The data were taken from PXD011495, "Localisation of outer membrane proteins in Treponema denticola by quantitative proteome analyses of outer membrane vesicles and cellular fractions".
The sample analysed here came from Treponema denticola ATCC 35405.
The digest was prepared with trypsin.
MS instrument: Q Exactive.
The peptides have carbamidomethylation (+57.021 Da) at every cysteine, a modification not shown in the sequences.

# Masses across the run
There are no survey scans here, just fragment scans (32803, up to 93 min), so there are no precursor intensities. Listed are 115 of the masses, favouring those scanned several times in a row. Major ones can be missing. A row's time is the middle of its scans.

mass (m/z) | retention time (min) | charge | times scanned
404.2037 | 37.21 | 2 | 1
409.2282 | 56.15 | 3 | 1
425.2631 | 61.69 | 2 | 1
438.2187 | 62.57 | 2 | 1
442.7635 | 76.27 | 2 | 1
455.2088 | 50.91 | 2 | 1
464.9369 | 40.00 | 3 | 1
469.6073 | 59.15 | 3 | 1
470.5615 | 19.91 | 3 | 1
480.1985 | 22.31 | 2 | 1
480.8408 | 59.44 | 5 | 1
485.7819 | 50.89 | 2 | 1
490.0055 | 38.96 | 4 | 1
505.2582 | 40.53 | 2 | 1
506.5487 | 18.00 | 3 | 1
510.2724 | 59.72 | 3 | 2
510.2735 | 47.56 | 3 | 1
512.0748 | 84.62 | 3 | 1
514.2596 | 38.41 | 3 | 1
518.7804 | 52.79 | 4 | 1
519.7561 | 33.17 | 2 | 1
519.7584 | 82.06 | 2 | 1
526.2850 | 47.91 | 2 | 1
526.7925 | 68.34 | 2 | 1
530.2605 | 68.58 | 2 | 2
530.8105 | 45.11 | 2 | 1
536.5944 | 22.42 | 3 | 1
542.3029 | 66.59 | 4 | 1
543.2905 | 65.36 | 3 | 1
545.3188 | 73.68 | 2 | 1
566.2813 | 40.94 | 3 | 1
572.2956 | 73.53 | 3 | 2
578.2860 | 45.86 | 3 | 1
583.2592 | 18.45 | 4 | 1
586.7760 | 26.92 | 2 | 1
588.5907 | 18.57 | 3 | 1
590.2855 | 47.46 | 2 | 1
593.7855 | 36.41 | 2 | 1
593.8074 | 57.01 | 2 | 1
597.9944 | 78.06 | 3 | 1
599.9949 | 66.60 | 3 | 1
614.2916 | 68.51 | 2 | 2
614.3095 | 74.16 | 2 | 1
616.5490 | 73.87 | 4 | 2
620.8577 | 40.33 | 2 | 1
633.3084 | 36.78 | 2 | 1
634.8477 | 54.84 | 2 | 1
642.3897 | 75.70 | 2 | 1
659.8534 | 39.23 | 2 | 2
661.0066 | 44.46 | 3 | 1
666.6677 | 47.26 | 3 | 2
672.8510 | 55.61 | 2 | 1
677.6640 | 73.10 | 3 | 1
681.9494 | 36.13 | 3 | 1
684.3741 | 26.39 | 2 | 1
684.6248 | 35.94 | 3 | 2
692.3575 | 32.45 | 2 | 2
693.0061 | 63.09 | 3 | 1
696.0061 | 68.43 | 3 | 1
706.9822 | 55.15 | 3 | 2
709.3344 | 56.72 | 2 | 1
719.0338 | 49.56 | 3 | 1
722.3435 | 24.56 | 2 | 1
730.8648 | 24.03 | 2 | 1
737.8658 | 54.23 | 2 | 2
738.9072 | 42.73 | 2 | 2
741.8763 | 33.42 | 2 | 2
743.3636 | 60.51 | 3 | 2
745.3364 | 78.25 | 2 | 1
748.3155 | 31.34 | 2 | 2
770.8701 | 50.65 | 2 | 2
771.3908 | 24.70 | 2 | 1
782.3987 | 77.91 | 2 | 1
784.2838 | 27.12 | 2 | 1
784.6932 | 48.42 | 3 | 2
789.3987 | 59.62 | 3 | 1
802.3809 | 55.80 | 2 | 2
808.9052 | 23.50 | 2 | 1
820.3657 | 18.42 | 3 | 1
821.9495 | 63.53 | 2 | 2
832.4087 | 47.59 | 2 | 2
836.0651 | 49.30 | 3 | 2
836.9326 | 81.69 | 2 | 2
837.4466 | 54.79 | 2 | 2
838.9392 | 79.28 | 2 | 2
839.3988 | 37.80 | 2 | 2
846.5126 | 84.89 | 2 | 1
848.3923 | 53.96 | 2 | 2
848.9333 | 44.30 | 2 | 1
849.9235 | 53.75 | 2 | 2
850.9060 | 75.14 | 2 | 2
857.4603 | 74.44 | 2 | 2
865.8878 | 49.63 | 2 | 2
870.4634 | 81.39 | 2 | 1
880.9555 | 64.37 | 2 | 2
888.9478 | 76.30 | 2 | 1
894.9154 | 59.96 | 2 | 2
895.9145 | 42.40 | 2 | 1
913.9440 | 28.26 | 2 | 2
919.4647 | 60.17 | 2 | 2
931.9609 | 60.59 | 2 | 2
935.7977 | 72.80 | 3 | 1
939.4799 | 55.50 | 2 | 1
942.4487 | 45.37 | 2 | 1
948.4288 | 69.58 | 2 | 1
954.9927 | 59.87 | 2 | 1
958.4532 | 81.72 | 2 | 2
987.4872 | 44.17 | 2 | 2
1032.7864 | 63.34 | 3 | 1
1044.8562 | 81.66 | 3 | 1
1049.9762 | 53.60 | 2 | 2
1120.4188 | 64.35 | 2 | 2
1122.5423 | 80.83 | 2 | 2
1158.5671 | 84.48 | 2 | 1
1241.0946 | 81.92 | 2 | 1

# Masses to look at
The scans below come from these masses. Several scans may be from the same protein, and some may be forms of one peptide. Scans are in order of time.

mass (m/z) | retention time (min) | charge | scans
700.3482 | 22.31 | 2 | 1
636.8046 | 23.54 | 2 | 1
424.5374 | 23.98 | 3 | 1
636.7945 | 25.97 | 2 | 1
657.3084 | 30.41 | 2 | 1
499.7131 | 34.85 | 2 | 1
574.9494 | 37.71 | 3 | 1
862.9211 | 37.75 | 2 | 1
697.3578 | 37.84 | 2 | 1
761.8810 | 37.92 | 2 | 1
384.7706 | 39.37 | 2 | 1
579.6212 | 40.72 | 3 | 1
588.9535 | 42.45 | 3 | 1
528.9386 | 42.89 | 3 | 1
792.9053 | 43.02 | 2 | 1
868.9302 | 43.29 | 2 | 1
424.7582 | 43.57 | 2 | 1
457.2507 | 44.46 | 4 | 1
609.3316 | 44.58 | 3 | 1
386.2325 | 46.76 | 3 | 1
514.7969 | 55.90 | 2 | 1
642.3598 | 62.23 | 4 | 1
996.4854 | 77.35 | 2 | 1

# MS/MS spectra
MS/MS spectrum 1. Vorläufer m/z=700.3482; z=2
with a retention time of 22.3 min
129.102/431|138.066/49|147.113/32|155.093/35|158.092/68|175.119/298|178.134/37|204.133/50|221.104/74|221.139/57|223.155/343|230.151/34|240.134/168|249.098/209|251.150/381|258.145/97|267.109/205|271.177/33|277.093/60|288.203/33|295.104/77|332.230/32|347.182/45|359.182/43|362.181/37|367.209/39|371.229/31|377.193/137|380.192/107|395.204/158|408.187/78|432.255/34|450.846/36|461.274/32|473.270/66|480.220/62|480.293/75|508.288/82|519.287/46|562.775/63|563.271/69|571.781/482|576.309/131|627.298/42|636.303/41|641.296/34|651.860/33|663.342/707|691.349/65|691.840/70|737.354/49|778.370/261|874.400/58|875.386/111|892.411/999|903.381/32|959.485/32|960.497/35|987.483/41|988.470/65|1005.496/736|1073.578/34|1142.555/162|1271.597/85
Peak annotations: 175.119: y1 +R, 288.203: y2 +L, 432.255: y4 +GS, 519.287: y5 +S, 576.309: y6 +G, 663.342: y7 +S, 778.370: y8 +D, 892.411: y9 +N, 1005.496: y10 +L, 1142.555: y11 +H, 571.781: y11^2, 1271.597: y12 +E, 636.303: y12^2, 258.145: b2 +KE, 395.204: b3 +H, 508.288: b4 +L, 737.354: b6 +ND, 158.092: y1-NH3, 271.177: y2-NH3, 874.400: y9-H2O, 875.386: y9-NH3, 987.483: y10-H2O, 988.470: y10-NH3, 562.775: y11-H2O^2, 563.271: y11-NH3^2, 627.298: y12-H2O^2, 240.134: b2-H2O, 377.193: b3-H2O, 230.151: a2, 367.209: a3, 480.293: a4, 691.349: prec-H2O^2, 691.840: prec-NH3^2, 223.155: int(HL-CO), 249.098: int(EH-H2O), 251.150: int(HL), 267.109: int(EH), 362.181: int(EHL-H2O), 380.192: int(EHL), 480.220: int(HLND)
Leading candidate: KEHLNDSGSGSLR (0.99)
From: Conserved domain protein (TDE_2737, Q73J39)

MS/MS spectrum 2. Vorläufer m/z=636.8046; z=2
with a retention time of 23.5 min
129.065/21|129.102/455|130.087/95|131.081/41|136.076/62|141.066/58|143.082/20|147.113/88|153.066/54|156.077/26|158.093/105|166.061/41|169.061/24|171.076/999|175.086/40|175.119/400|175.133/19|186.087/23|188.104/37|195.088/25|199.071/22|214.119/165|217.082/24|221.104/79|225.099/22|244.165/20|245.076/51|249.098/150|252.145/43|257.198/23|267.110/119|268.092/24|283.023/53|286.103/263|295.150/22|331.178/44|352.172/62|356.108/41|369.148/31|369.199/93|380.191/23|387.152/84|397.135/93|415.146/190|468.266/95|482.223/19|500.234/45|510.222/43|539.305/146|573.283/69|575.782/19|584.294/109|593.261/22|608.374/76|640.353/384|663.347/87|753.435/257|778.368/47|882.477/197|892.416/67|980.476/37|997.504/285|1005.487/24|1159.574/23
Peak annotations: 175.119: y1 +R, 663.347: y7, 778.368: y8 +D, 892.416: y9 +N, 1005.487: y10 +L, 267.110: b2 +EH, 380.191: b3 +L, 158.093: y1-NH3, 249.098: b2-H2O
Leading candidate: EHLNDSGSGSLR picked at isotope +1 (0.70)
From: Conserved domain protein (TDE_2737, Q73J39), if the peptide is right

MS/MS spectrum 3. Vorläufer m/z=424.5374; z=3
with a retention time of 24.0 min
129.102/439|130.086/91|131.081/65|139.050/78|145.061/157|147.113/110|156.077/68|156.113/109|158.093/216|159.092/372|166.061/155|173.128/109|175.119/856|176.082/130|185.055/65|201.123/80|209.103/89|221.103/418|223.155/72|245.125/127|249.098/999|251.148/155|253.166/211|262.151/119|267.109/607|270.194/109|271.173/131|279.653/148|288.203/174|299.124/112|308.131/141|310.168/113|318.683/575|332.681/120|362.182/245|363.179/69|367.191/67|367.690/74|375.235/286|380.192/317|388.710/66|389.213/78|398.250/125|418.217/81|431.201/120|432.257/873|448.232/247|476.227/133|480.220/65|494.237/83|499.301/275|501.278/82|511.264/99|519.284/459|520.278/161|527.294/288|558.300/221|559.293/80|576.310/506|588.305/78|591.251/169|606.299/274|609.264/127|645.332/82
Relative to scan 1, this peptide measures about 128.09 Da lighter. Recurring here: that scan's y1, y2, y4, y5 and y6. Moved by the same mass: scan 1's b3 to 267.109 (b2 here), b4 to 380.192 (b3 here), b6 to 609.264 (b5 here).
Peak annotations: 175.119: y1 +R, 288.203: y2 +L, 375.235: y3 +S, 432.257: y4 +G, 519.284: y5 +S, 576.310: y6 +G, 267.109: b2 +EH, 380.192: b3 +L, 494.237: b4 +N, 609.264: b5 +D, 158.093: y1-NH3, 271.173: y2-NH3, 501.278: y5-H2O, 558.300: y6-H2O, 279.653: y6-H2O^2, 645.332: y7-H2O, 249.098: b2-H2O, 362.182: b3-H2O, 476.227: b4-H2O, 591.251: b5-H2O, 145.061: int(SG), 173.128: int(SL-CO), 201.123: int(SL), 223.155: int(HL-CO), 251.148: int(HL), 480.220: int(HLND)
Leading candidate: EHLNDSGSGSLR (0.99)
From: Conserved domain protein (TDE_2737, Q73J39)
Another precursor seems to contribute: LRQEHSAWSR (3+, m/z 423.89): 262.151: y2, 270.194: b2, 398.250: b3, 448.232: y3, 527.294: b4, 606.299: y5

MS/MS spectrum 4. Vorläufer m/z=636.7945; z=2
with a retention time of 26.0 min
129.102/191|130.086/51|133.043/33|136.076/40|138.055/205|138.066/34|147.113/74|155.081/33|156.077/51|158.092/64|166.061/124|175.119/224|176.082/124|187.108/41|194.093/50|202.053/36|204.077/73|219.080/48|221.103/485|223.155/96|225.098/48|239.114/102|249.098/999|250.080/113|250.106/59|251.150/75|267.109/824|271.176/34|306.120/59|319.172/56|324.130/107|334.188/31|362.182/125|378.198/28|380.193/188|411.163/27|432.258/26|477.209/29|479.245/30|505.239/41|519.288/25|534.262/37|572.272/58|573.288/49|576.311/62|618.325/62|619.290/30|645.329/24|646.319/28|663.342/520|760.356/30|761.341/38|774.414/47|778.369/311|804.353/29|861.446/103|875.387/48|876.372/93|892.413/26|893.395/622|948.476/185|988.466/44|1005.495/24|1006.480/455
Against scan 3, the neutral mass is about 0.98 Da heavier. The peaks in common include that scan's b2, b3, y1, y4, y5 and y6.
Peak annotations: 175.119: y1 +R, 432.258: y4 +GSL, 519.288: y5 +S, 576.311: y6 +G, 663.342: y7 +S, 778.369: y8 +D, 893.395: y9 +N(deam), 1006.480: y10 +L, 572.272: y11^2 +H, 267.109: b2 +EH, 380.193: b3 +L, 158.092: y1-NH3, 271.176: y2-NH3, 645.329: y7-H2O, 646.319: y7-NH3, 760.356: y8-H2O, 761.341: y8-NH3, 875.387: y9-H2O, 876.372: y9-NH3, 988.466: y10-H2O, 249.098: b2-H2O, 362.182: b3-H2O, 477.209: b4-H2O, 239.114: a2, 223.155: int(HL-CO), 251.150: int(HL)
Leading candidate: EHLN(deam)DSGSGSLR (0.99)
From: Conserved domain protein (TDE_2737, Q73J39)

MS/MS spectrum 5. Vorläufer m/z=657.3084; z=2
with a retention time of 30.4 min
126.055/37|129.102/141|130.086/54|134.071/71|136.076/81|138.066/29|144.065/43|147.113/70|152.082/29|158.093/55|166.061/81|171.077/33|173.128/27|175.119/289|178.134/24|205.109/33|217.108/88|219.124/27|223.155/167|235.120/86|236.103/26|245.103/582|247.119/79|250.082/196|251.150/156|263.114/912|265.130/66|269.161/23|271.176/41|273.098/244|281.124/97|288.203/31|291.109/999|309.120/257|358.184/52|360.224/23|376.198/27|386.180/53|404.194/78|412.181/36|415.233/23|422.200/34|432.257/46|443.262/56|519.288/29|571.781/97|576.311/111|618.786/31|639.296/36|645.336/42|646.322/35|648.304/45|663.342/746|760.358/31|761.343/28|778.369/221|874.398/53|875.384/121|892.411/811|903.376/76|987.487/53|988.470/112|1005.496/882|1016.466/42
Against scan 3, this peptide measures about 42.01 Da heavier. The peaks in common include scan 3's y1, y2, y4, y5 and y6. Shifted by that mass: scan 3's b2 to 309.120, b3 to 422.200.
Peak annotations: 175.119: y1 +R, 288.203: y2 +L, 432.257: y4 +GS, 519.288: y5 +S, 576.311: y6 +G, 663.342: y7 +S, 778.369: y8 +D, 892.411: y9 +N, 1005.496: y10 +L, 571.781: y11^2 +H, 309.120: b2 +(ac)-EH, 422.200: b3 +L, 158.093: y1-NH3, 271.176: y2-NH3, 415.233: y4-NH3, 645.336: y7-H2O, 760.358: y8-H2O, 761.343: y8-NH3, 874.398: y9-H2O, 875.384: y9-NH3, 987.487: y10-H2O, 988.470: y10-NH3, 291.109: b2-H2O, 404.194: b3-H2O, 144.065: a1, 281.124: a2, 648.304: prec-H2O^2, 223.155: int(HL-CO), 251.150: int(HL)
Leading candidate: (ac)-EHLNDSGSGSLR (0.90)
From: Conserved domain protein (TDE_2737, Q73J39)

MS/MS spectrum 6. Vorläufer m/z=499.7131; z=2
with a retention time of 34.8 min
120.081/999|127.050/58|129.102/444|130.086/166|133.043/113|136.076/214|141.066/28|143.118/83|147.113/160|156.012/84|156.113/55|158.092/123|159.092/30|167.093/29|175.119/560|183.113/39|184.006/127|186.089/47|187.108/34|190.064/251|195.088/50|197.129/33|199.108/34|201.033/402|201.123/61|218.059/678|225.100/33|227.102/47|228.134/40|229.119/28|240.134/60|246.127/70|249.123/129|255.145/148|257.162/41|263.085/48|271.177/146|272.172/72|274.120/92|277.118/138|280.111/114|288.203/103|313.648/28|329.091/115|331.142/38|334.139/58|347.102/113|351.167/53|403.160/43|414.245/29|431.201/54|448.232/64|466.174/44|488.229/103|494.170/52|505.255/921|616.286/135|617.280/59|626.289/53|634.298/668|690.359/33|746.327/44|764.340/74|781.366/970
Peak annotations: 175.119: y1 +R, 288.203: y2 +I, 448.232: y3 +C, 505.255: y4 +G, 634.298: y5 +E, 781.366: y6 +F, 218.059: b2 +GC, 494.170: b4 +FE, 158.092: y1-NH3, 271.177: y2-NH3, 488.229: y4-NH3, 616.286: y5-H2O, 764.340: y6-NH3, 190.064: a2, 466.174: a4, 246.127: int(CI-CO), 249.123: int(FE-CO), 274.120: int(CI), 277.118: int(FE), 329.091: int(EGC-H2O), 331.142: int(GCI), 334.139: int(FEG), 347.102: int(EGC), 120.081: imm F, 133.043: imm C(cam)
Leading candidate: GCFEGCIR (0.99)
From: Conserved domain protein (TDE_2737, Q73J39)

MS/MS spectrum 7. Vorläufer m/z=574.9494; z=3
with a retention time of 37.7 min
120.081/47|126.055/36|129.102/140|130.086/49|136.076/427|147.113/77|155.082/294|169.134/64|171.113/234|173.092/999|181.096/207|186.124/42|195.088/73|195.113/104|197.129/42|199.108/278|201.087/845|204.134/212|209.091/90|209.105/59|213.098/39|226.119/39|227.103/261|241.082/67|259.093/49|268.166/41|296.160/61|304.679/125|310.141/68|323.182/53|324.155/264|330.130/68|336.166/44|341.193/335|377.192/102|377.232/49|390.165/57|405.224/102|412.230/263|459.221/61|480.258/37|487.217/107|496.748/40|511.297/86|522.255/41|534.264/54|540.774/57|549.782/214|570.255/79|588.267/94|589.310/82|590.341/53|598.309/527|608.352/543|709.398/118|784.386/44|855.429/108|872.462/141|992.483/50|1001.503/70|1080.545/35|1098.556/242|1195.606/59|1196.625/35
Peak annotations: 147.113: y1 +K, 204.134: y2 +G, 341.193: y3 +H, 412.230: y4 +A, 511.297: y5 +V, 608.352: y6 +P, 304.679: y6^2, 709.398: y7 +T, 872.462: y8 +Y, 1001.503: y9 +E, 1098.556: y10 +P, 549.782: y10^2, 1195.606: y11 +P, 598.309: y11^2, 201.087: b2 +AE, 330.130: b3 +E, 129.102: y1-H2O, 130.086: y1-NH3, 186.124: y2-H2O, 323.182: y3-H2O, 855.429: y8-NH3, 1080.545: y10-H2O, 540.774: y10-H2O^2, 589.310: y11-H2O^2, 173.092: a2, 169.134: int(PV-CO), 171.113: int(VA), 181.096: int(PT-H2O), 195.088: int(HG), 195.113: int(PP), 197.129: int(PV), 199.108: int(PT), 209.091: int(EP-H2O), 209.105: int(AH), 227.103: int(EP), 241.082: int(EE-H2O), 259.093: int(EE), 268.166: int(PVA), 296.160: int(PTP), 324.155: int(PPE), 390.165: int(PEY), 405.224: int(PVAH), 487.217: int(PPEY), 522.255: int(PTPPE), 588.267: int(PPEYT), 136.076: imm Y
Leading candidate: AEEPTPPEYTPVAHGK (0.99)
From: Conserved domain protein (TDE_2737, Q73J39)

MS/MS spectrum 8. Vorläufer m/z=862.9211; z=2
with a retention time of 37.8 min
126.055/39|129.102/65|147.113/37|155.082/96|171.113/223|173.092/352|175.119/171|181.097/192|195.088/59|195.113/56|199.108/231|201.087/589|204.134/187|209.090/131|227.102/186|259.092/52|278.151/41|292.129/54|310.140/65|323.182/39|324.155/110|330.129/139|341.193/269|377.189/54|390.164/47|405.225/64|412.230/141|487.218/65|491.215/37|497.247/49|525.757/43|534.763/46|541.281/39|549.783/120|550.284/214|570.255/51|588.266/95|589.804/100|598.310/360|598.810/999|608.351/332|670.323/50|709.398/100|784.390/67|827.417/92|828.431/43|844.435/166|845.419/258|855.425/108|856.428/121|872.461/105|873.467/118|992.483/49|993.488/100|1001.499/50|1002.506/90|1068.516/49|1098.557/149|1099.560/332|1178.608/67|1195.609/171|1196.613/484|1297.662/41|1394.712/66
Peak annotations: 147.113: y1 +K, 204.134: y2 +G, 341.193: y3 +H, 412.230: y4 +A, 608.351: y6 +PV, 709.398: y7 +T, 872.461: y8 +Y, 1001.499: y9 +E, 1098.557: y10 +P, 549.783: y10^2, 1195.609: y11 +P, 598.310: y11^2, 201.087: b2 +AE, 330.129: b3 +E, 129.102: y1-H2O, 323.182: y3-H2O, 173.092: a2, 324.155: int(PPE), 390.164: int(PEY), 405.225: int(PVAH), 487.218: int(PPEY), 491.215: int(PEYT), 588.266: int(PPEYT), 550.284: y10^2 M+1, 598.810: y11^2 M+1, 873.467: y8 M+1, 1002.506: y9 M+1, 1099.560: y10 M+1, 1196.613: y11 M+1
Leading candidate: AEEPTPPEYTPVAHGK picked at isotope +2 (0.99)
From: Conserved domain protein (TDE_2737, Q73J39)

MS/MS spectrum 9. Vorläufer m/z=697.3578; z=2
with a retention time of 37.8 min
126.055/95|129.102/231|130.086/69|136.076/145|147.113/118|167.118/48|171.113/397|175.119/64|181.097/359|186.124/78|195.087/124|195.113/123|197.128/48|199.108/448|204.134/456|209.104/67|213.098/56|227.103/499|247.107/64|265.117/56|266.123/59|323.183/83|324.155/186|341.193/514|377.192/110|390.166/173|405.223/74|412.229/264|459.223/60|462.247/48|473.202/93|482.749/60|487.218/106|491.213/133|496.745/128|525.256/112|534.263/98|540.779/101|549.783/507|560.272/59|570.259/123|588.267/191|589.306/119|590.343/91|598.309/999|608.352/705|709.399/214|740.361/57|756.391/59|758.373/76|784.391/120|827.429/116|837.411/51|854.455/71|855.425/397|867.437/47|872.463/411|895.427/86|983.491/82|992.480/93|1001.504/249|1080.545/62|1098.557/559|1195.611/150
Against scan 7, the neutral mass is about 329.13 Da lighter. The peaks in common include that scan's y6, y7, y8, y9, y10, y10^2, y11 and y11^2.
Peak annotations: 147.113: y1 +K, 204.134: y2 +G, 341.193: y3 +H, 412.229: y4 +A, 608.352: y6 +PV, 709.399: y7 +T, 872.463: y8 +Y, 1001.504: y9 +E, 1098.557: y10 +P, 549.783: y10^2, 1195.611: y11 +P, 598.309: y11^2, 199.108: b2 +PT, 129.102: y1-H2O, 130.086: y1-NH3, 186.124: y2-H2O, 323.183: y3-H2O, 854.455: y8-H2O, 983.491: y9-H2O, 1080.545: y10-H2O, 540.779: y10-H2O^2, 589.306: y11-H2O^2, 181.097: b2-H2O, 171.113: a2, 167.118: int(PP-CO), 195.087: int(HG), 195.113: int(PP), 197.128: int(PV), 209.104: int(AH), 227.103: int(PE), 247.107: int(YT-H2O), 265.117: int(YT), 266.123: int(AHG), 324.155: int(PPE), 390.166: int(PEY), 405.223: int(PVAH), 462.247: int(PVAHG), 487.218: int(PPEY), 491.213: int(PEYT), 588.267: int(PPEYT), 136.076: imm Y
Leading candidate: PTPPEYTPVAHGK (0.99)
From: Conserved domain protein (TDE_2737, Q73J39)

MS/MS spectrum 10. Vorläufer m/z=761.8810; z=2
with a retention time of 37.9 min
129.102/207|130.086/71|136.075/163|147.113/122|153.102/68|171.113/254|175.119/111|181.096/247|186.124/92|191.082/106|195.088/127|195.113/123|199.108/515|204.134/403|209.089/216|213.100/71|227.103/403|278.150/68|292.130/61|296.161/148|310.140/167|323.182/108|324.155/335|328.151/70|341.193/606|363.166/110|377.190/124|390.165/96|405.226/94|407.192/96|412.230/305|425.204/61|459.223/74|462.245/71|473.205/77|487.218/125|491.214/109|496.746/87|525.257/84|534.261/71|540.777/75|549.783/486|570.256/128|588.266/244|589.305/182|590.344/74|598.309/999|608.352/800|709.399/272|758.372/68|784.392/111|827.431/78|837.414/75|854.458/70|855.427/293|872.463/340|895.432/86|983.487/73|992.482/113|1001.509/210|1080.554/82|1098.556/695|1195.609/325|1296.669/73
Against scan 9, the neutral mass is about 129.05 Da heavier. The peaks in common include that scan's y6, y7, y8, y9, y10, y10^2, y11 and y11^2. Shifted by that mass: that scan's b2 to 328.151 (b3 here).
Peak annotations: 147.113: y1 +K, 204.134: y2 +G, 341.193: y3 +H, 412.230: y4 +A, 608.352: y6 +PV, 709.399: y7 +T, 872.463: y8 +Y, 1001.509: y9 +E, 1098.556: y10 +P, 549.783: y10^2, 1195.609: y11 +P, 598.309: y11^2, 1296.669: y12 +T, 227.103: b2 +EP, 328.151: b3 +T, 425.204: b4 +P, 129.102: y1-H2O, 130.086: y1-NH3, 186.124: y2-H2O, 323.182: y3-H2O, 854.458: y8-H2O, 983.487: y9-H2O, 1080.554: y10-H2O, 540.777: y10-H2O^2, 589.305: y11-H2O^2, 310.140: b3-H2O, 407.192: b4-H2O, 199.108: a2, 171.113: int(VA), 195.088: int(HG), 195.113: int(PP), 278.150: int(PTP-H2O), 296.161: int(PTP), 324.155: int(PPE), 390.165: int(PEY), 405.226: int(PVAH), 462.245: int(PVAHG), 487.218: int(PPEY), 491.214: int(PEYT), 588.266: int(PPEYT), 136.075: imm Y
Leading candidate: EPTPPEYTPVAHGK (0.99)
From: Conserved domain protein (TDE_2737, Q73J39)

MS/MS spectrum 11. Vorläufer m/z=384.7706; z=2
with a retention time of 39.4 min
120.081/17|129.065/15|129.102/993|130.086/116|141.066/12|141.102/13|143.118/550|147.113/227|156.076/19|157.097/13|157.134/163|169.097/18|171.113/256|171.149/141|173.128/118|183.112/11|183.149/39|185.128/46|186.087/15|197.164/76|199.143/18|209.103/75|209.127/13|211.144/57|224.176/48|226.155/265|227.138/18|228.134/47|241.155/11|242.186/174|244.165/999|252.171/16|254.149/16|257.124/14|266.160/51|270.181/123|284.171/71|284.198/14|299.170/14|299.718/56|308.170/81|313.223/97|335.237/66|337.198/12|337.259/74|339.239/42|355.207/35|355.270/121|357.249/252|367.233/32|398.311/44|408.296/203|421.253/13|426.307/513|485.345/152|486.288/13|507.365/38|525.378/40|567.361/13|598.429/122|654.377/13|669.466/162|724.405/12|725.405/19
Peak annotations: 147.113: y1 +K, 244.165: y2 +P, 357.249: y3 +L, 485.345: y4 +K, 598.429: y5 +L, 299.718: y5^2, 669.466: y6 +A, 335.237: y6^2, 171.113: b2 +VA, 284.198: b3 +L, 525.378: b5 +KL, 129.102: y1-H2O, 130.086: y1-NH3, 226.155: y2-H2O, 227.138: y2-NH3, 339.239: y3-H2O, 507.365: b5-H2O, 143.118: a2, 157.134: int(AL-CO), 183.149: int(LP-CO), 185.128: int(AL), 211.144: int(LP), 242.186: int(LK), 313.223: int(ALK), 355.270: int(LKL), 426.307: int(ALKL)
Leading candidate: VALKLPK (0.99)
From: Conserved domain protein (TDE_2737, Q73J39)

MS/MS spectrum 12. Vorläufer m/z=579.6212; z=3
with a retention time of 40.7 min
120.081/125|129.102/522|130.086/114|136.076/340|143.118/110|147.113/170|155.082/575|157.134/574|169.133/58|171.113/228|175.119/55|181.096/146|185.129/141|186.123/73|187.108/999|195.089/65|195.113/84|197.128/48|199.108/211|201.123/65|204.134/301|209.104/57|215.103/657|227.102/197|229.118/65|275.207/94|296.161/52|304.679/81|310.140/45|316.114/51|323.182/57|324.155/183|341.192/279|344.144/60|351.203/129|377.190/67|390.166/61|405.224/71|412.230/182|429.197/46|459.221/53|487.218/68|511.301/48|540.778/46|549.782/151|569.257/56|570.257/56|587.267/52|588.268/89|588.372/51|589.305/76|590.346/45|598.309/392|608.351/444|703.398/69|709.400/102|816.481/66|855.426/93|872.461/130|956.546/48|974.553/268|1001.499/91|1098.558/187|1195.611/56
Compared with scan 7, this peptide measures about 14.02 Da heavier. The peaks in common include scan 7's y6^2, y7, y8, y9, y10, y10^2, y11 and y11^2. Moved by the same mass: that scan's b2 to 215.103, b3 to 344.144.
Peak annotations: 147.113: y1 +K, 204.134: y2 +G, 341.192: y3 +H, 412.230: y4 +A, 511.301: y5 +V, 608.351: y6 +P, 304.679: y6^2, 709.400: y7 +T, 872.461: y8 +Y, 1001.499: y9 +E, 1098.558: y10 +P, 549.782: y10^2, 1195.611: y11 +P, 598.309: y11^2, 215.103: b2 +AE(me), 344.144: b3 +E, 129.102: y1-H2O, 130.086: y1-NH3, 186.123: y2-H2O, 323.182: y3-H2O, 540.778: y10-H2O^2, 589.305: y11-H2O^2, 187.108: a2, 143.118: int(VA-CO), 169.133: int(PV-CO), 171.113: int(VA), 181.096: int(PT-H2O), 195.089: int(HG), 195.113: int(PP), 197.128: int(PV), 199.108: int(PT), 209.104: int(AH), 227.102: int(EP), 296.161: int(PTP), 324.155: int(PPE), 390.166: int(PEY), 405.224: int(PVAH), 487.218: int(PPEY), 588.268: int(PPEYT), 136.076: imm Y
Leading candidate: AE(me)EPTPPEYTPVAHGK (0.85)
From: Conserved domain protein (TDE_2737, Q73J39)

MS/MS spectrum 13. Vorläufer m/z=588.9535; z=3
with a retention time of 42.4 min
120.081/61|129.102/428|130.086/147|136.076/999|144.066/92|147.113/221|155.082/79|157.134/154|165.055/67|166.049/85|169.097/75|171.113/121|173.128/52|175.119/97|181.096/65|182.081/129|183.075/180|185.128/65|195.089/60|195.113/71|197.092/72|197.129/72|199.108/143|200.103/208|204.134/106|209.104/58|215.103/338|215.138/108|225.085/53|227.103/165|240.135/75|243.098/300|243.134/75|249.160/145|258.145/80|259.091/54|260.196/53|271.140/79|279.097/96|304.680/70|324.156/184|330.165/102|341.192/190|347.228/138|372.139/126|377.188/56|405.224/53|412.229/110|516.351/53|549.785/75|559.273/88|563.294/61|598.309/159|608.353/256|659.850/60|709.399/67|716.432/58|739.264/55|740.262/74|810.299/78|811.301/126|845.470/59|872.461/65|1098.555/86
Compared with scan 7, this peptide measures about 42.01 Da heavier. Recurring here: that scan's y4, y6, y6^2, y7, y8, y10, y10^2 and y11^2. Shifted by that mass: scan 7's b2 to 243.098, b3 to 372.139.
Peak annotations: 147.113: y1 +K, 204.134: y2 +G, 341.192: y3 +H, 412.229: y4 +A, 608.353: y6 +PV, 304.680: y6^2, 709.399: y7 +T, 872.461: y8 +Y, 1098.555: y10 +PE, 549.785: y10^2, 598.309: y11^2 +P, 243.098: b2 +(ac)-AE, 372.139: b3 +E, 129.102: y1-H2O, 130.086: y1-NH3, 225.085: b2-H2O, 215.103: a2, 171.113: int(VA), 181.096: int(PT-H2O), 195.089: int(HG), 195.113: int(PP), 197.129: int(PV), 199.108: int(PT), 209.104: int(AH), 227.103: int(EP), 259.091: int(EE), 324.156: int(PPE), 405.224: int(PVAH), 136.076: imm Y
Leading candidate: (ac)-AEEPTPPEYTPVAHGK (0.85)
From: Conserved domain protein (TDE_2737, Q73J39)

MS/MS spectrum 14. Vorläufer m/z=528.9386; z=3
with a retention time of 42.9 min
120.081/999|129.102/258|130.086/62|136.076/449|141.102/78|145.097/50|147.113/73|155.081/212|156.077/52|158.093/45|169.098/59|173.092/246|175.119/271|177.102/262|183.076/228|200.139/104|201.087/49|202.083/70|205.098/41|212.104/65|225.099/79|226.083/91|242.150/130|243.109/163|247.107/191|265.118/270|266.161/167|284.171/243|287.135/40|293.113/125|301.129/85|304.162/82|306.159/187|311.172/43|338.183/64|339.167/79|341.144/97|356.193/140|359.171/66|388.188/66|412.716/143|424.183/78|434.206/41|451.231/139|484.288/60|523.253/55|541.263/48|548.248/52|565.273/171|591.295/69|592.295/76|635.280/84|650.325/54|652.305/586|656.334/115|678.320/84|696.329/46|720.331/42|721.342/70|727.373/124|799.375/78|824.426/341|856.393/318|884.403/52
Peak annotations: 147.113: y1 +K, 284.171: y2 +H, 484.288: y4 +TV, 656.334: y6 +GD, 727.373: y7 +A, 824.426: y8 +P, 412.716: y8^2, 293.113: b2 +EY, 129.102: y1-H2O, 130.086: y1-NH3, 266.161: y2-H2O, 388.188: b3-H2O, 265.118: a2, 338.183: int(TVH), 341.144: int(PAGD), 356.193: int(IQN), 541.263: int(PAGDTV), 136.076: imm Y
Leading candidate: EYIQNLPAGDTVHK (0.99)
From: Conserved domain protein (TDE_2737, Q73J39)

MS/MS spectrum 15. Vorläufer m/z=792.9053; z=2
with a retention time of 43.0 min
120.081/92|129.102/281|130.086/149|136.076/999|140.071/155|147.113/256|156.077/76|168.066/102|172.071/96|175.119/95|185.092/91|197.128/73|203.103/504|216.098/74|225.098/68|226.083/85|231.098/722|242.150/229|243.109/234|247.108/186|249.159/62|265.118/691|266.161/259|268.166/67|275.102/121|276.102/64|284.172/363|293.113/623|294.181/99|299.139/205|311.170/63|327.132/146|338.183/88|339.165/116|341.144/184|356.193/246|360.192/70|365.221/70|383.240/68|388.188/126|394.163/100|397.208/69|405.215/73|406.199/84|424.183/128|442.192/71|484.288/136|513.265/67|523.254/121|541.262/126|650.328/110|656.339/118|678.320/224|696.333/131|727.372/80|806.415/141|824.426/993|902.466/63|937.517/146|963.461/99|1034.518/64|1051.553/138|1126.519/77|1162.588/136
Same neutral mass as scan 14, at another charge and at about the same time. Recurring here: scan 14's b2, y1, y2, y4, y6, y7 and y8.
Peak annotations: 147.113: y1 +K, 284.172: y2 +H, 383.240: y3 +V, 484.288: y4 +T, 656.339: y6 +GD, 727.372: y7 +A, 824.426: y8 +P, 937.517: y9 +L, 1051.553: y10 +N, 293.113: b2 +EY, 406.199: b3 +I, 129.102: y1-H2O, 130.086: y1-NH3, 266.161: y2-H2O, 806.415: y8-H2O, 1034.518: y10-NH3, 1162.588: y11-NH3, 275.102: b2-H2O, 388.188: b3-H2O, 265.118: a2, 242.150: int(IQ), 243.109: int(QN), 338.183: int(TVH), 341.144: int(PAGD), 356.193: int(IQN), 405.215: int(YIQ), 442.192: int(PAGDT), 541.262: int(PAGDTV), 136.076: imm Y
Leading candidate: EYIQNLPAGDTVHK (0.99)
From: Conserved domain protein (TDE_2737, Q73J39)

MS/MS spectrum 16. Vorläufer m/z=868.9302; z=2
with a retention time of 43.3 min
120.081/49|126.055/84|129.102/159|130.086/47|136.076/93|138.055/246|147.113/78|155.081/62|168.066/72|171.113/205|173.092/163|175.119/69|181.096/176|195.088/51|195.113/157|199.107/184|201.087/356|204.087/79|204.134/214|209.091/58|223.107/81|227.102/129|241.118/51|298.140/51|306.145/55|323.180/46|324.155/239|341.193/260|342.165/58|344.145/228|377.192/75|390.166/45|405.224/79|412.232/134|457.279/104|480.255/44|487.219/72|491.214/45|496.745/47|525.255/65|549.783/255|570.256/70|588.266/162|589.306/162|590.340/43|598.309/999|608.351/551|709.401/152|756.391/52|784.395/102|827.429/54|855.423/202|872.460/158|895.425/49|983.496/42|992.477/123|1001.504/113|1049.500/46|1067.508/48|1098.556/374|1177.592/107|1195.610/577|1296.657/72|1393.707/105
The same neutral mass as scan 12, in a different charge state, but 3 min later. A modification may sit on another residue here, which would move the fragments between the two sites. Shared peaks include that scan's y6, y7, y8, y9, y10, y10^2, y11 and y11^2.
Peak annotations: 147.113: y1 +K, 204.134: y2 +G, 341.193: y3 +H, 412.232: y4 +A, 608.351: y6 +PV, 709.401: y7 +T, 872.460: y8 +Y, 1001.504: y9 +E, 1098.556: y10 +P, 549.783: y10^2, 1195.610: y11 +P, 598.309: y11^2, 1296.657: y12 +T, 1393.707: y13 +P, 201.087: b2 +AE, 344.145: b3 +E(me), 129.102: y1-H2O, 130.086: y1-NH3, 323.180: y3-H2O, 983.496: y9-H2O, 1177.592: y11-H2O, 589.306: y11-H2O^2, 173.092: a2, 171.113: int(VA), 181.096: int(PT-H2O), 195.088: int(HG), 195.113: int(PP), 199.107: int(PT), 209.091: int(PE-H2O), 223.107: int(E(me)P-H2O), 227.102: int(PE), 241.118: int(E(me)P), 306.145: int(PPE-H2O), 324.155: int(PPE), 342.165: int(E(me)PT), 390.166: int(PEY), 405.224: int(PVAH), 487.219: int(PPEY), 491.214: int(PEYT), 588.266: int(PPEYT), 136.076: imm Y
Leading candidate: AEE(me)PTPPEYTPVAHGK (0.90)
From: Conserved domain protein (TDE_2737, Q73J39)

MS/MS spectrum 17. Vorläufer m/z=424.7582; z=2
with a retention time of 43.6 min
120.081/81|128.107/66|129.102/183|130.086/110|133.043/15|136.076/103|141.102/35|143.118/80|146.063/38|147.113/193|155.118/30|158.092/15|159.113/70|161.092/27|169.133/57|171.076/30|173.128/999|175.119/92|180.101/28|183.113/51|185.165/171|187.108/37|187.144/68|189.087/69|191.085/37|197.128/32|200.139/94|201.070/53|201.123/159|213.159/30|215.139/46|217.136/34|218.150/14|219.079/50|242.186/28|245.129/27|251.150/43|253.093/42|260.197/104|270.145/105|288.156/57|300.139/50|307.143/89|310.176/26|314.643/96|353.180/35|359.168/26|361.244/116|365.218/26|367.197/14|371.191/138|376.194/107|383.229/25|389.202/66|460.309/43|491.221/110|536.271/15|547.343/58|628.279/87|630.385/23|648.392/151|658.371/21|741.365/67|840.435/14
Peak annotations: 147.113: y1 +K, 260.197: y2 +L, 361.244: y3 +T, 460.309: y4 +V, 547.343: y5 +S, 648.392: y6 +T, 201.123: b2 +SL, 389.202: b4 +TS, 129.102: y1-H2O, 130.086: y1-NH3, 242.186: y2-H2O, 630.385: y6-H2O, 183.113: b2-H2O, 371.191: b4-H2O, 173.128: a2, 159.113: int(SV-CO), 161.092: int(TS-CO), 171.076: int(TS-H2O), 187.108: int(SV), 187.144: int(LT-CO), 189.087: int(TS), 197.128: int(LT-H2O), 215.139: int(LT), 270.145: int(TSV-H2O), 288.156: int(TSV)
Leading candidate: SLTSVTLK (0.99)
From: Conserved domain protein (TDE_2737, Q73J39)

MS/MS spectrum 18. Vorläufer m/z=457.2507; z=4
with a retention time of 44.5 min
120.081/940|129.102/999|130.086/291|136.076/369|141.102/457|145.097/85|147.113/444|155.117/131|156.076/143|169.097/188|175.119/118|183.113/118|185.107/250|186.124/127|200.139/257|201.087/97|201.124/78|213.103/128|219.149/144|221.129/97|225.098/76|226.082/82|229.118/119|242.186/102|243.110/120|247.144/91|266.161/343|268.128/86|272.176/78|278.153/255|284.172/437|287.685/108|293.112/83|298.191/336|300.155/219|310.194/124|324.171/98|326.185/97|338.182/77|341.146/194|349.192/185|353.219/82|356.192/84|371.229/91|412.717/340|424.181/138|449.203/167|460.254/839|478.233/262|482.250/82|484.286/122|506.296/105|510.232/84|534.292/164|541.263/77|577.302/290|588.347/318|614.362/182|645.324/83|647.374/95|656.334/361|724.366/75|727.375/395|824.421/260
Against scan 15, the neutral mass is about 241.18 Da heavier. Shared peaks include that scan's y1, y2, y4, y6, y7 and y8. Shifted by that mass: that scan's b2 to 534.292 (b4 here), b3 to 647.374 (b5 here).
Peak annotations: 147.113: y1 +K, 284.172: y2 +H, 484.286: y4 +TV, 656.334: y6 +GD, 727.375: y7 +A, 824.421: y8 +P, 412.717: y8^2, 242.186: b2 +LK, 371.229: b3 +E, 534.292: b4 +Y, 647.374: b5 +I, 129.102: y1-H2O, 130.086: y1-NH3, 266.161: y2-H2O, 460.254: y9-H2O^2, 353.219: b3-H2O, 506.296: a4, 338.182: int(TVH), 341.146: int(PAGD), 356.192: int(IQN), 541.263: int(PAGDTV), 136.076: imm Y
Leading candidate: LKEYIQNLPAGDTVHK (0.99)
From: Conserved domain protein (TDE_2737, Q73J39)

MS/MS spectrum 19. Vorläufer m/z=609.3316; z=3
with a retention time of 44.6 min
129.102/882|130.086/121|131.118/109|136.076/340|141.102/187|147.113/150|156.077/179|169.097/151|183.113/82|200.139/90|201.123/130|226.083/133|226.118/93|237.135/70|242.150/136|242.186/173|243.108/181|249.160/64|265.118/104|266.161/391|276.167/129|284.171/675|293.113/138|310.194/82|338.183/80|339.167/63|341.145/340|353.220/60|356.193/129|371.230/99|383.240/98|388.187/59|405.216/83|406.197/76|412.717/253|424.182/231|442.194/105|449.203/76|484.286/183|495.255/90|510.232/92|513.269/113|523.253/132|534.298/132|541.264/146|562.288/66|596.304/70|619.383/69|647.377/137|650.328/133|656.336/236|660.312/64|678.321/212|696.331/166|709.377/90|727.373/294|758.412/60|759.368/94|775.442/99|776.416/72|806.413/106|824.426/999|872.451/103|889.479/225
Same neutral mass as scan 18, in a different charge state and at about the same time. Recurring here: scan 18's b5, y1, y2, y4, y6, y7, y8 and y8^2.
Peak annotations: 147.113: y1 +K, 284.171: y2 +H, 383.240: y3 +V, 484.286: y4 +T, 656.336: y6 +GD, 727.373: y7 +A, 824.426: y8 +P, 412.717: y8^2, 242.186: b2 +LK, 371.230: b3 +E, 647.377: b5 +YI, 775.442: b6 +Q, 889.479: b7 +N, 129.102: y1-H2O, 130.086: y1-NH3, 266.161: y2-H2O, 806.413: y8-H2O, 353.220: b3-H2O, 758.412: b6-NH3, 872.451: b7-NH3, 619.383: a5, 141.102: int(PA-CO), 169.097: int(PA), 183.113: int(TV-H2O), 201.123: int(TV), 226.118: int(PAG), 237.135: int(VH), 242.150: int(IQ), 243.108: int(QN), 265.118: int(EY-CO), 293.113: int(EY), 338.183: int(TVH), 341.145: int(PAGD), 356.193: int(IQN), 388.187: int(EYI-H2O), 405.216: int(YIQ), 406.197: int(EYI), 442.194: int(PAGDT), 541.264: int(PAGDTV), 136.076: imm Y
Leading candidate: LKEYIQNLPAGDTVHK (0.99)
From: Conserved domain protein (TDE_2737, Q73J39)

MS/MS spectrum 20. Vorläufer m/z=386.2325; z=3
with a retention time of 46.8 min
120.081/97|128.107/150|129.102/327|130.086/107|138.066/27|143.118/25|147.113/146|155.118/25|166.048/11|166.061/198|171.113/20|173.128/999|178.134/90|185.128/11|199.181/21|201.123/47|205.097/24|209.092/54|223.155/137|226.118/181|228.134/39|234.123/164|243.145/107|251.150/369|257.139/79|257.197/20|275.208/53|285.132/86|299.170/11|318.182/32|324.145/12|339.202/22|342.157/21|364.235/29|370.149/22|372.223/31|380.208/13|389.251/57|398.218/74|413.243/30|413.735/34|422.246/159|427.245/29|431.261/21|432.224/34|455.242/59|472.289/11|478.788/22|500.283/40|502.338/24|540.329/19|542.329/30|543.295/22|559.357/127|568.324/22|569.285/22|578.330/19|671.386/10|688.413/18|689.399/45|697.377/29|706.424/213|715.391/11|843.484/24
Peak annotations: 147.113: y1 +K, 275.208: y2 +K, 389.251: y3 +N, 502.338: y4 +L, 559.357: y5 +G, 706.424: y6 +F, 843.484: y7 +H, 422.246: y7^2, 478.788: y8^2 +L, 201.123: b2 +SI, 129.102: y1-H2O, 130.086: y1-NH3, 257.197: y2-H2O, 372.223: y3-NH3, 542.329: y5-NH3, 689.399: y6-NH3, 413.735: y7-NH3^2, 173.128: a2, 143.118: int(GL-CO), 171.113: int(GL), 205.097: int(FG), 223.155: int(LH-CO), 228.134: int(LN), 243.145: int(NK), 251.150: int(LH), 257.139: int(HF-CO), 285.132: int(HF), 318.182: int(FGL), 342.157: int(HFG), 364.235: int(ILH), 398.218: int(LHF), 432.224: int(FGLN), 455.242: int(LHFG), 120.081: imm F
Leading candidate: SILHFGLNKK (0.99)
From: Conserved domain protein (TDE_2737, Q73J39)

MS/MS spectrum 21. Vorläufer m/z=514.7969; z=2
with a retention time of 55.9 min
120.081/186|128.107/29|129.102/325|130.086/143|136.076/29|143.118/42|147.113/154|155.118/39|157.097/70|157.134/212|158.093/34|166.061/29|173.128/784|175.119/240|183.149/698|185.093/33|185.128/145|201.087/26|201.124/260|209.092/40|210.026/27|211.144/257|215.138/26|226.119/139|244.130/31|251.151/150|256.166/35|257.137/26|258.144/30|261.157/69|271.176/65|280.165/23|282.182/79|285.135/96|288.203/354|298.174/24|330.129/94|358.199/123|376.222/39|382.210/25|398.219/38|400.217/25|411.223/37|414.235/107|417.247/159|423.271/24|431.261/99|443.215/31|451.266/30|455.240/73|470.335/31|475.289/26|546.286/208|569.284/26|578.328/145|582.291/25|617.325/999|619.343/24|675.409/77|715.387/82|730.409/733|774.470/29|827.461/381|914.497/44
Against scan 20, this peptide measures about 128.10 Da lighter. The peaks in common include scan 20's b2 and y1. Moved by the same mass, divided by the ion's charge: that scan's y3 to 261.157 (y2 here), y5 to 431.261 (y4 here), y6 to 578.328 (y5 here), y7 to 715.387 (y6 here), y7^2 to 358.199 (y6^2 here).
Peak annotations: 147.113: y1 +K, 261.157: y2 +N, 431.261: y4 +GL, 578.328: y5 +F, 715.387: y6 +H, 358.199: y6^2, 201.124: b2 +SI, 451.266: b4 +LH, 129.102: y1-H2O, 130.086: y1-NH3, 244.130: y2-NH3, 414.235: y4-NH3, 173.128: a2, 423.271: a4, 398.219: int(LHF), 455.240: int(LHFG), 120.081: imm F
Leading candidate: SILHFGLNK (0.95)
From: Conserved domain protein (TDE_2737, Q73J39)
Another precursor seems to contribute: LSPLAEELR (2+, m/z 514.29): 175.119: y1, 288.203: y2, 298.174: b3, 417.247: y3, 546.286: y4, 617.325: y5, 730.409: y6, 827.461: y7, 914.497: y8

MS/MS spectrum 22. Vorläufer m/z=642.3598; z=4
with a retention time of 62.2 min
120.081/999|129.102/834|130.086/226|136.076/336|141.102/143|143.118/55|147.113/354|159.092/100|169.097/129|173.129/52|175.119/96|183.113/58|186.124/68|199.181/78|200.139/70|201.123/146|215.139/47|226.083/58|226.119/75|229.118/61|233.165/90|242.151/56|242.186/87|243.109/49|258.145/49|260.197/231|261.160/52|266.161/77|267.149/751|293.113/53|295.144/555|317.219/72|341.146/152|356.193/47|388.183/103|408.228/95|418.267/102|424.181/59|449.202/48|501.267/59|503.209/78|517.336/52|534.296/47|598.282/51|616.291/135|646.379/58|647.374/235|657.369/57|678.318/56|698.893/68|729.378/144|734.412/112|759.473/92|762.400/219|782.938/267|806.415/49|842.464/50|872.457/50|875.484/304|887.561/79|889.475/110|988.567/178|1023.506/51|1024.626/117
Compared with scan 18, the neutral mass is about 740.44 Da heavier. Shared peaks include that scan's b2, b4, b5 and y1. Shifted by that mass, divided by the ion's charge: that scan's y2 to 1024.626 (y9 here), y8^2 to 782.938 (y15^2 here).
Peak annotations: 147.113: y1 +K, 260.197: y2 +L, 317.219: y3 +G, 418.267: y4 +T, 517.336: y5 +V, 646.379: y6 +E, 887.561: y8 +KI, 1024.626: y9 +H, 698.893: y13^2, 734.412: y14^2 +A, 782.938: y15^2 +P, 242.186: b2 +LK, 534.296: b4 +EY, 647.374: b5 +I, 889.475: b7 +QN, 129.102: y1-H2O, 130.086: y1-NH3, 201.123: y4-NH3^2, 872.457: b7-NH3, 226.119: int(PAG), 258.145: int(VTG), 341.146: int(PAGD), 356.193: int(IQN), 136.076: imm Y
Leading candidate: LKEYIQNLPAGDTVHKIEVTGLK (0.99)
From: Conserved domain protein (TDE_2737, Q73J39)

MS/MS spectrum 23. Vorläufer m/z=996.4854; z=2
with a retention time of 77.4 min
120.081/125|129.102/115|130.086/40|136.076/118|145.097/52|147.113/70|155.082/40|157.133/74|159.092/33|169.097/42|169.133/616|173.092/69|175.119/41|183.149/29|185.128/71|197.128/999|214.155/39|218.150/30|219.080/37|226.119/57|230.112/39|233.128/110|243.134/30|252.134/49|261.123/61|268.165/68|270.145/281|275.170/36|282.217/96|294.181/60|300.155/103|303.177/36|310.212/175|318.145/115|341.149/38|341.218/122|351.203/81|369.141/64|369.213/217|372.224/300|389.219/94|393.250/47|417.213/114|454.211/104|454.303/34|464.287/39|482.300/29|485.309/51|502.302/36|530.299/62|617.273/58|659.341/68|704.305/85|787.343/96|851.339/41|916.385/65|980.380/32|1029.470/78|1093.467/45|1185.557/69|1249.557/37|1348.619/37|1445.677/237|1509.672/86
Peak annotations: 147.113: y1 +K, 294.181: y2 +F, 454.211: y3 +C, 617.273: y4 +Y, 704.305: y5 +S, 851.339: y6 +M(ox), 980.380: y7 +E, 1093.467: y8 +L, 1249.557: y10 +GV, 1509.672: y12 +PY, 173.092: b2 +TA, 270.145: b3 +P, 369.213: b4 +V, 482.300: b5 +I, 129.102: y1-H2O, 130.086: y1-NH3, 787.343: y6-CH4SO, 916.385: y7-CH4SO, 1029.470: y8-CH4SO, 1185.557: y10-CH4SO, 1348.619: y11-CH4SO, 1445.677: y12-CH4SO, 155.082: b2-H2O, 252.134: b3-H2O, 351.203: b4-H2O, 464.287: b5-H2O, 145.097: a2, 341.218: a4, 454.303: a5, 268.165: int(APV), 310.212: int(PVI), 318.145: int(PYG), 417.213: int(PYGV), 530.299: int(PYGVL), 659.341: int(PYGVLE), 120.081: imm F, 136.076: imm Y
Leading candidate: TAPVIPYGVLEM(ox)SYCFK picked at isotope +1 (0.99)
From: Conserved domain protein (TDE_2737, Q73J39)

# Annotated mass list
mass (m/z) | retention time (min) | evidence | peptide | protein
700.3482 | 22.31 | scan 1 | KEHLNDSGSGSLR | Conserved domain protein (Q73J39)
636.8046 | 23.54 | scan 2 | EHLNDSGSGSLR picked at isotope +1 (uncertain) | Conserved domain protein (Q73J39), if the peptide is right
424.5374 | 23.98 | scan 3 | EHLNDSGSGSLR | Conserved domain protein (Q73J39)
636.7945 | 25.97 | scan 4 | EHLN(deam)DSGSGSLR | Conserved domain protein (Q73J39)
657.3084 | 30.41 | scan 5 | (ac)-EHLNDSGSGSLR | Conserved domain protein (Q73J39)
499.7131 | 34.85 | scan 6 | GCFEGCIR | Conserved domain protein (Q73J39)
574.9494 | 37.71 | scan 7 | AEEPTPPEYTPVAHGK | Conserved domain protein (Q73J39)
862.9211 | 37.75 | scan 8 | AEEPTPPEYTPVAHGK picked at isotope +2 | Conserved domain protein (Q73J39)
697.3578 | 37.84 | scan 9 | PTPPEYTPVAHGK | Conserved domain protein (Q73J39)
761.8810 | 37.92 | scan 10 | EPTPPEYTPVAHGK | Conserved domain protein (Q73J39)
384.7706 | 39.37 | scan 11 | VALKLPK | Conserved domain protein (Q73J39)
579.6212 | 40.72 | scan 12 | AE(me)EPTPPEYTPVAHGK | Conserved domain protein (Q73J39)
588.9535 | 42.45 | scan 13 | (ac)-AEEPTPPEYTPVAHGK | Conserved domain protein (Q73J39)
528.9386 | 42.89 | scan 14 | EYIQNLPAGDTVHK | Conserved domain protein (Q73J39)
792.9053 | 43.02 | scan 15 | EYIQNLPAGDTVHK | Conserved domain protein (Q73J39)
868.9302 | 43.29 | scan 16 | AEE(me)PTPPEYTPVAHGK | Conserved domain protein (Q73J39)
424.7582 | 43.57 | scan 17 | SLTSVTLK | Conserved domain protein (Q73J39)
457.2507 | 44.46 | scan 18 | LKEYIQNLPAGDTVHK | Conserved domain protein (Q73J39)
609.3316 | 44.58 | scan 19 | LKEYIQNLPAGDTVHK | Conserved domain protein (Q73J39)
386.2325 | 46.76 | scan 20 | SILHFGLNKK | Conserved domain protein (Q73J39)
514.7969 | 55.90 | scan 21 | SILHFGLNK | Conserved domain protein (Q73J39)
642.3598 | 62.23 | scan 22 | LKEYIQNLPAGDTVHKIEVTGLK | Conserved domain protein (Q73J39)
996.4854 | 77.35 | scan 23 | TAPVIPYGVLEM(ox)SYCFK picked at isotope +1 | Conserved domain protein (Q73J39)

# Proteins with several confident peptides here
- Scans 1, 3, 4, 5, 6, 7, 8, 9, 10, 11, 12, 13, 14, 15, 16, 17, 18, 19, 20, 21, 22 and 23: 14 peptides of Conserved domain protein (TDE_2737, Q73J39). These scans cover residues 44-112, 145-152, 155-171 and 175-182 of its 246 residues. Scan 2 may belong here too.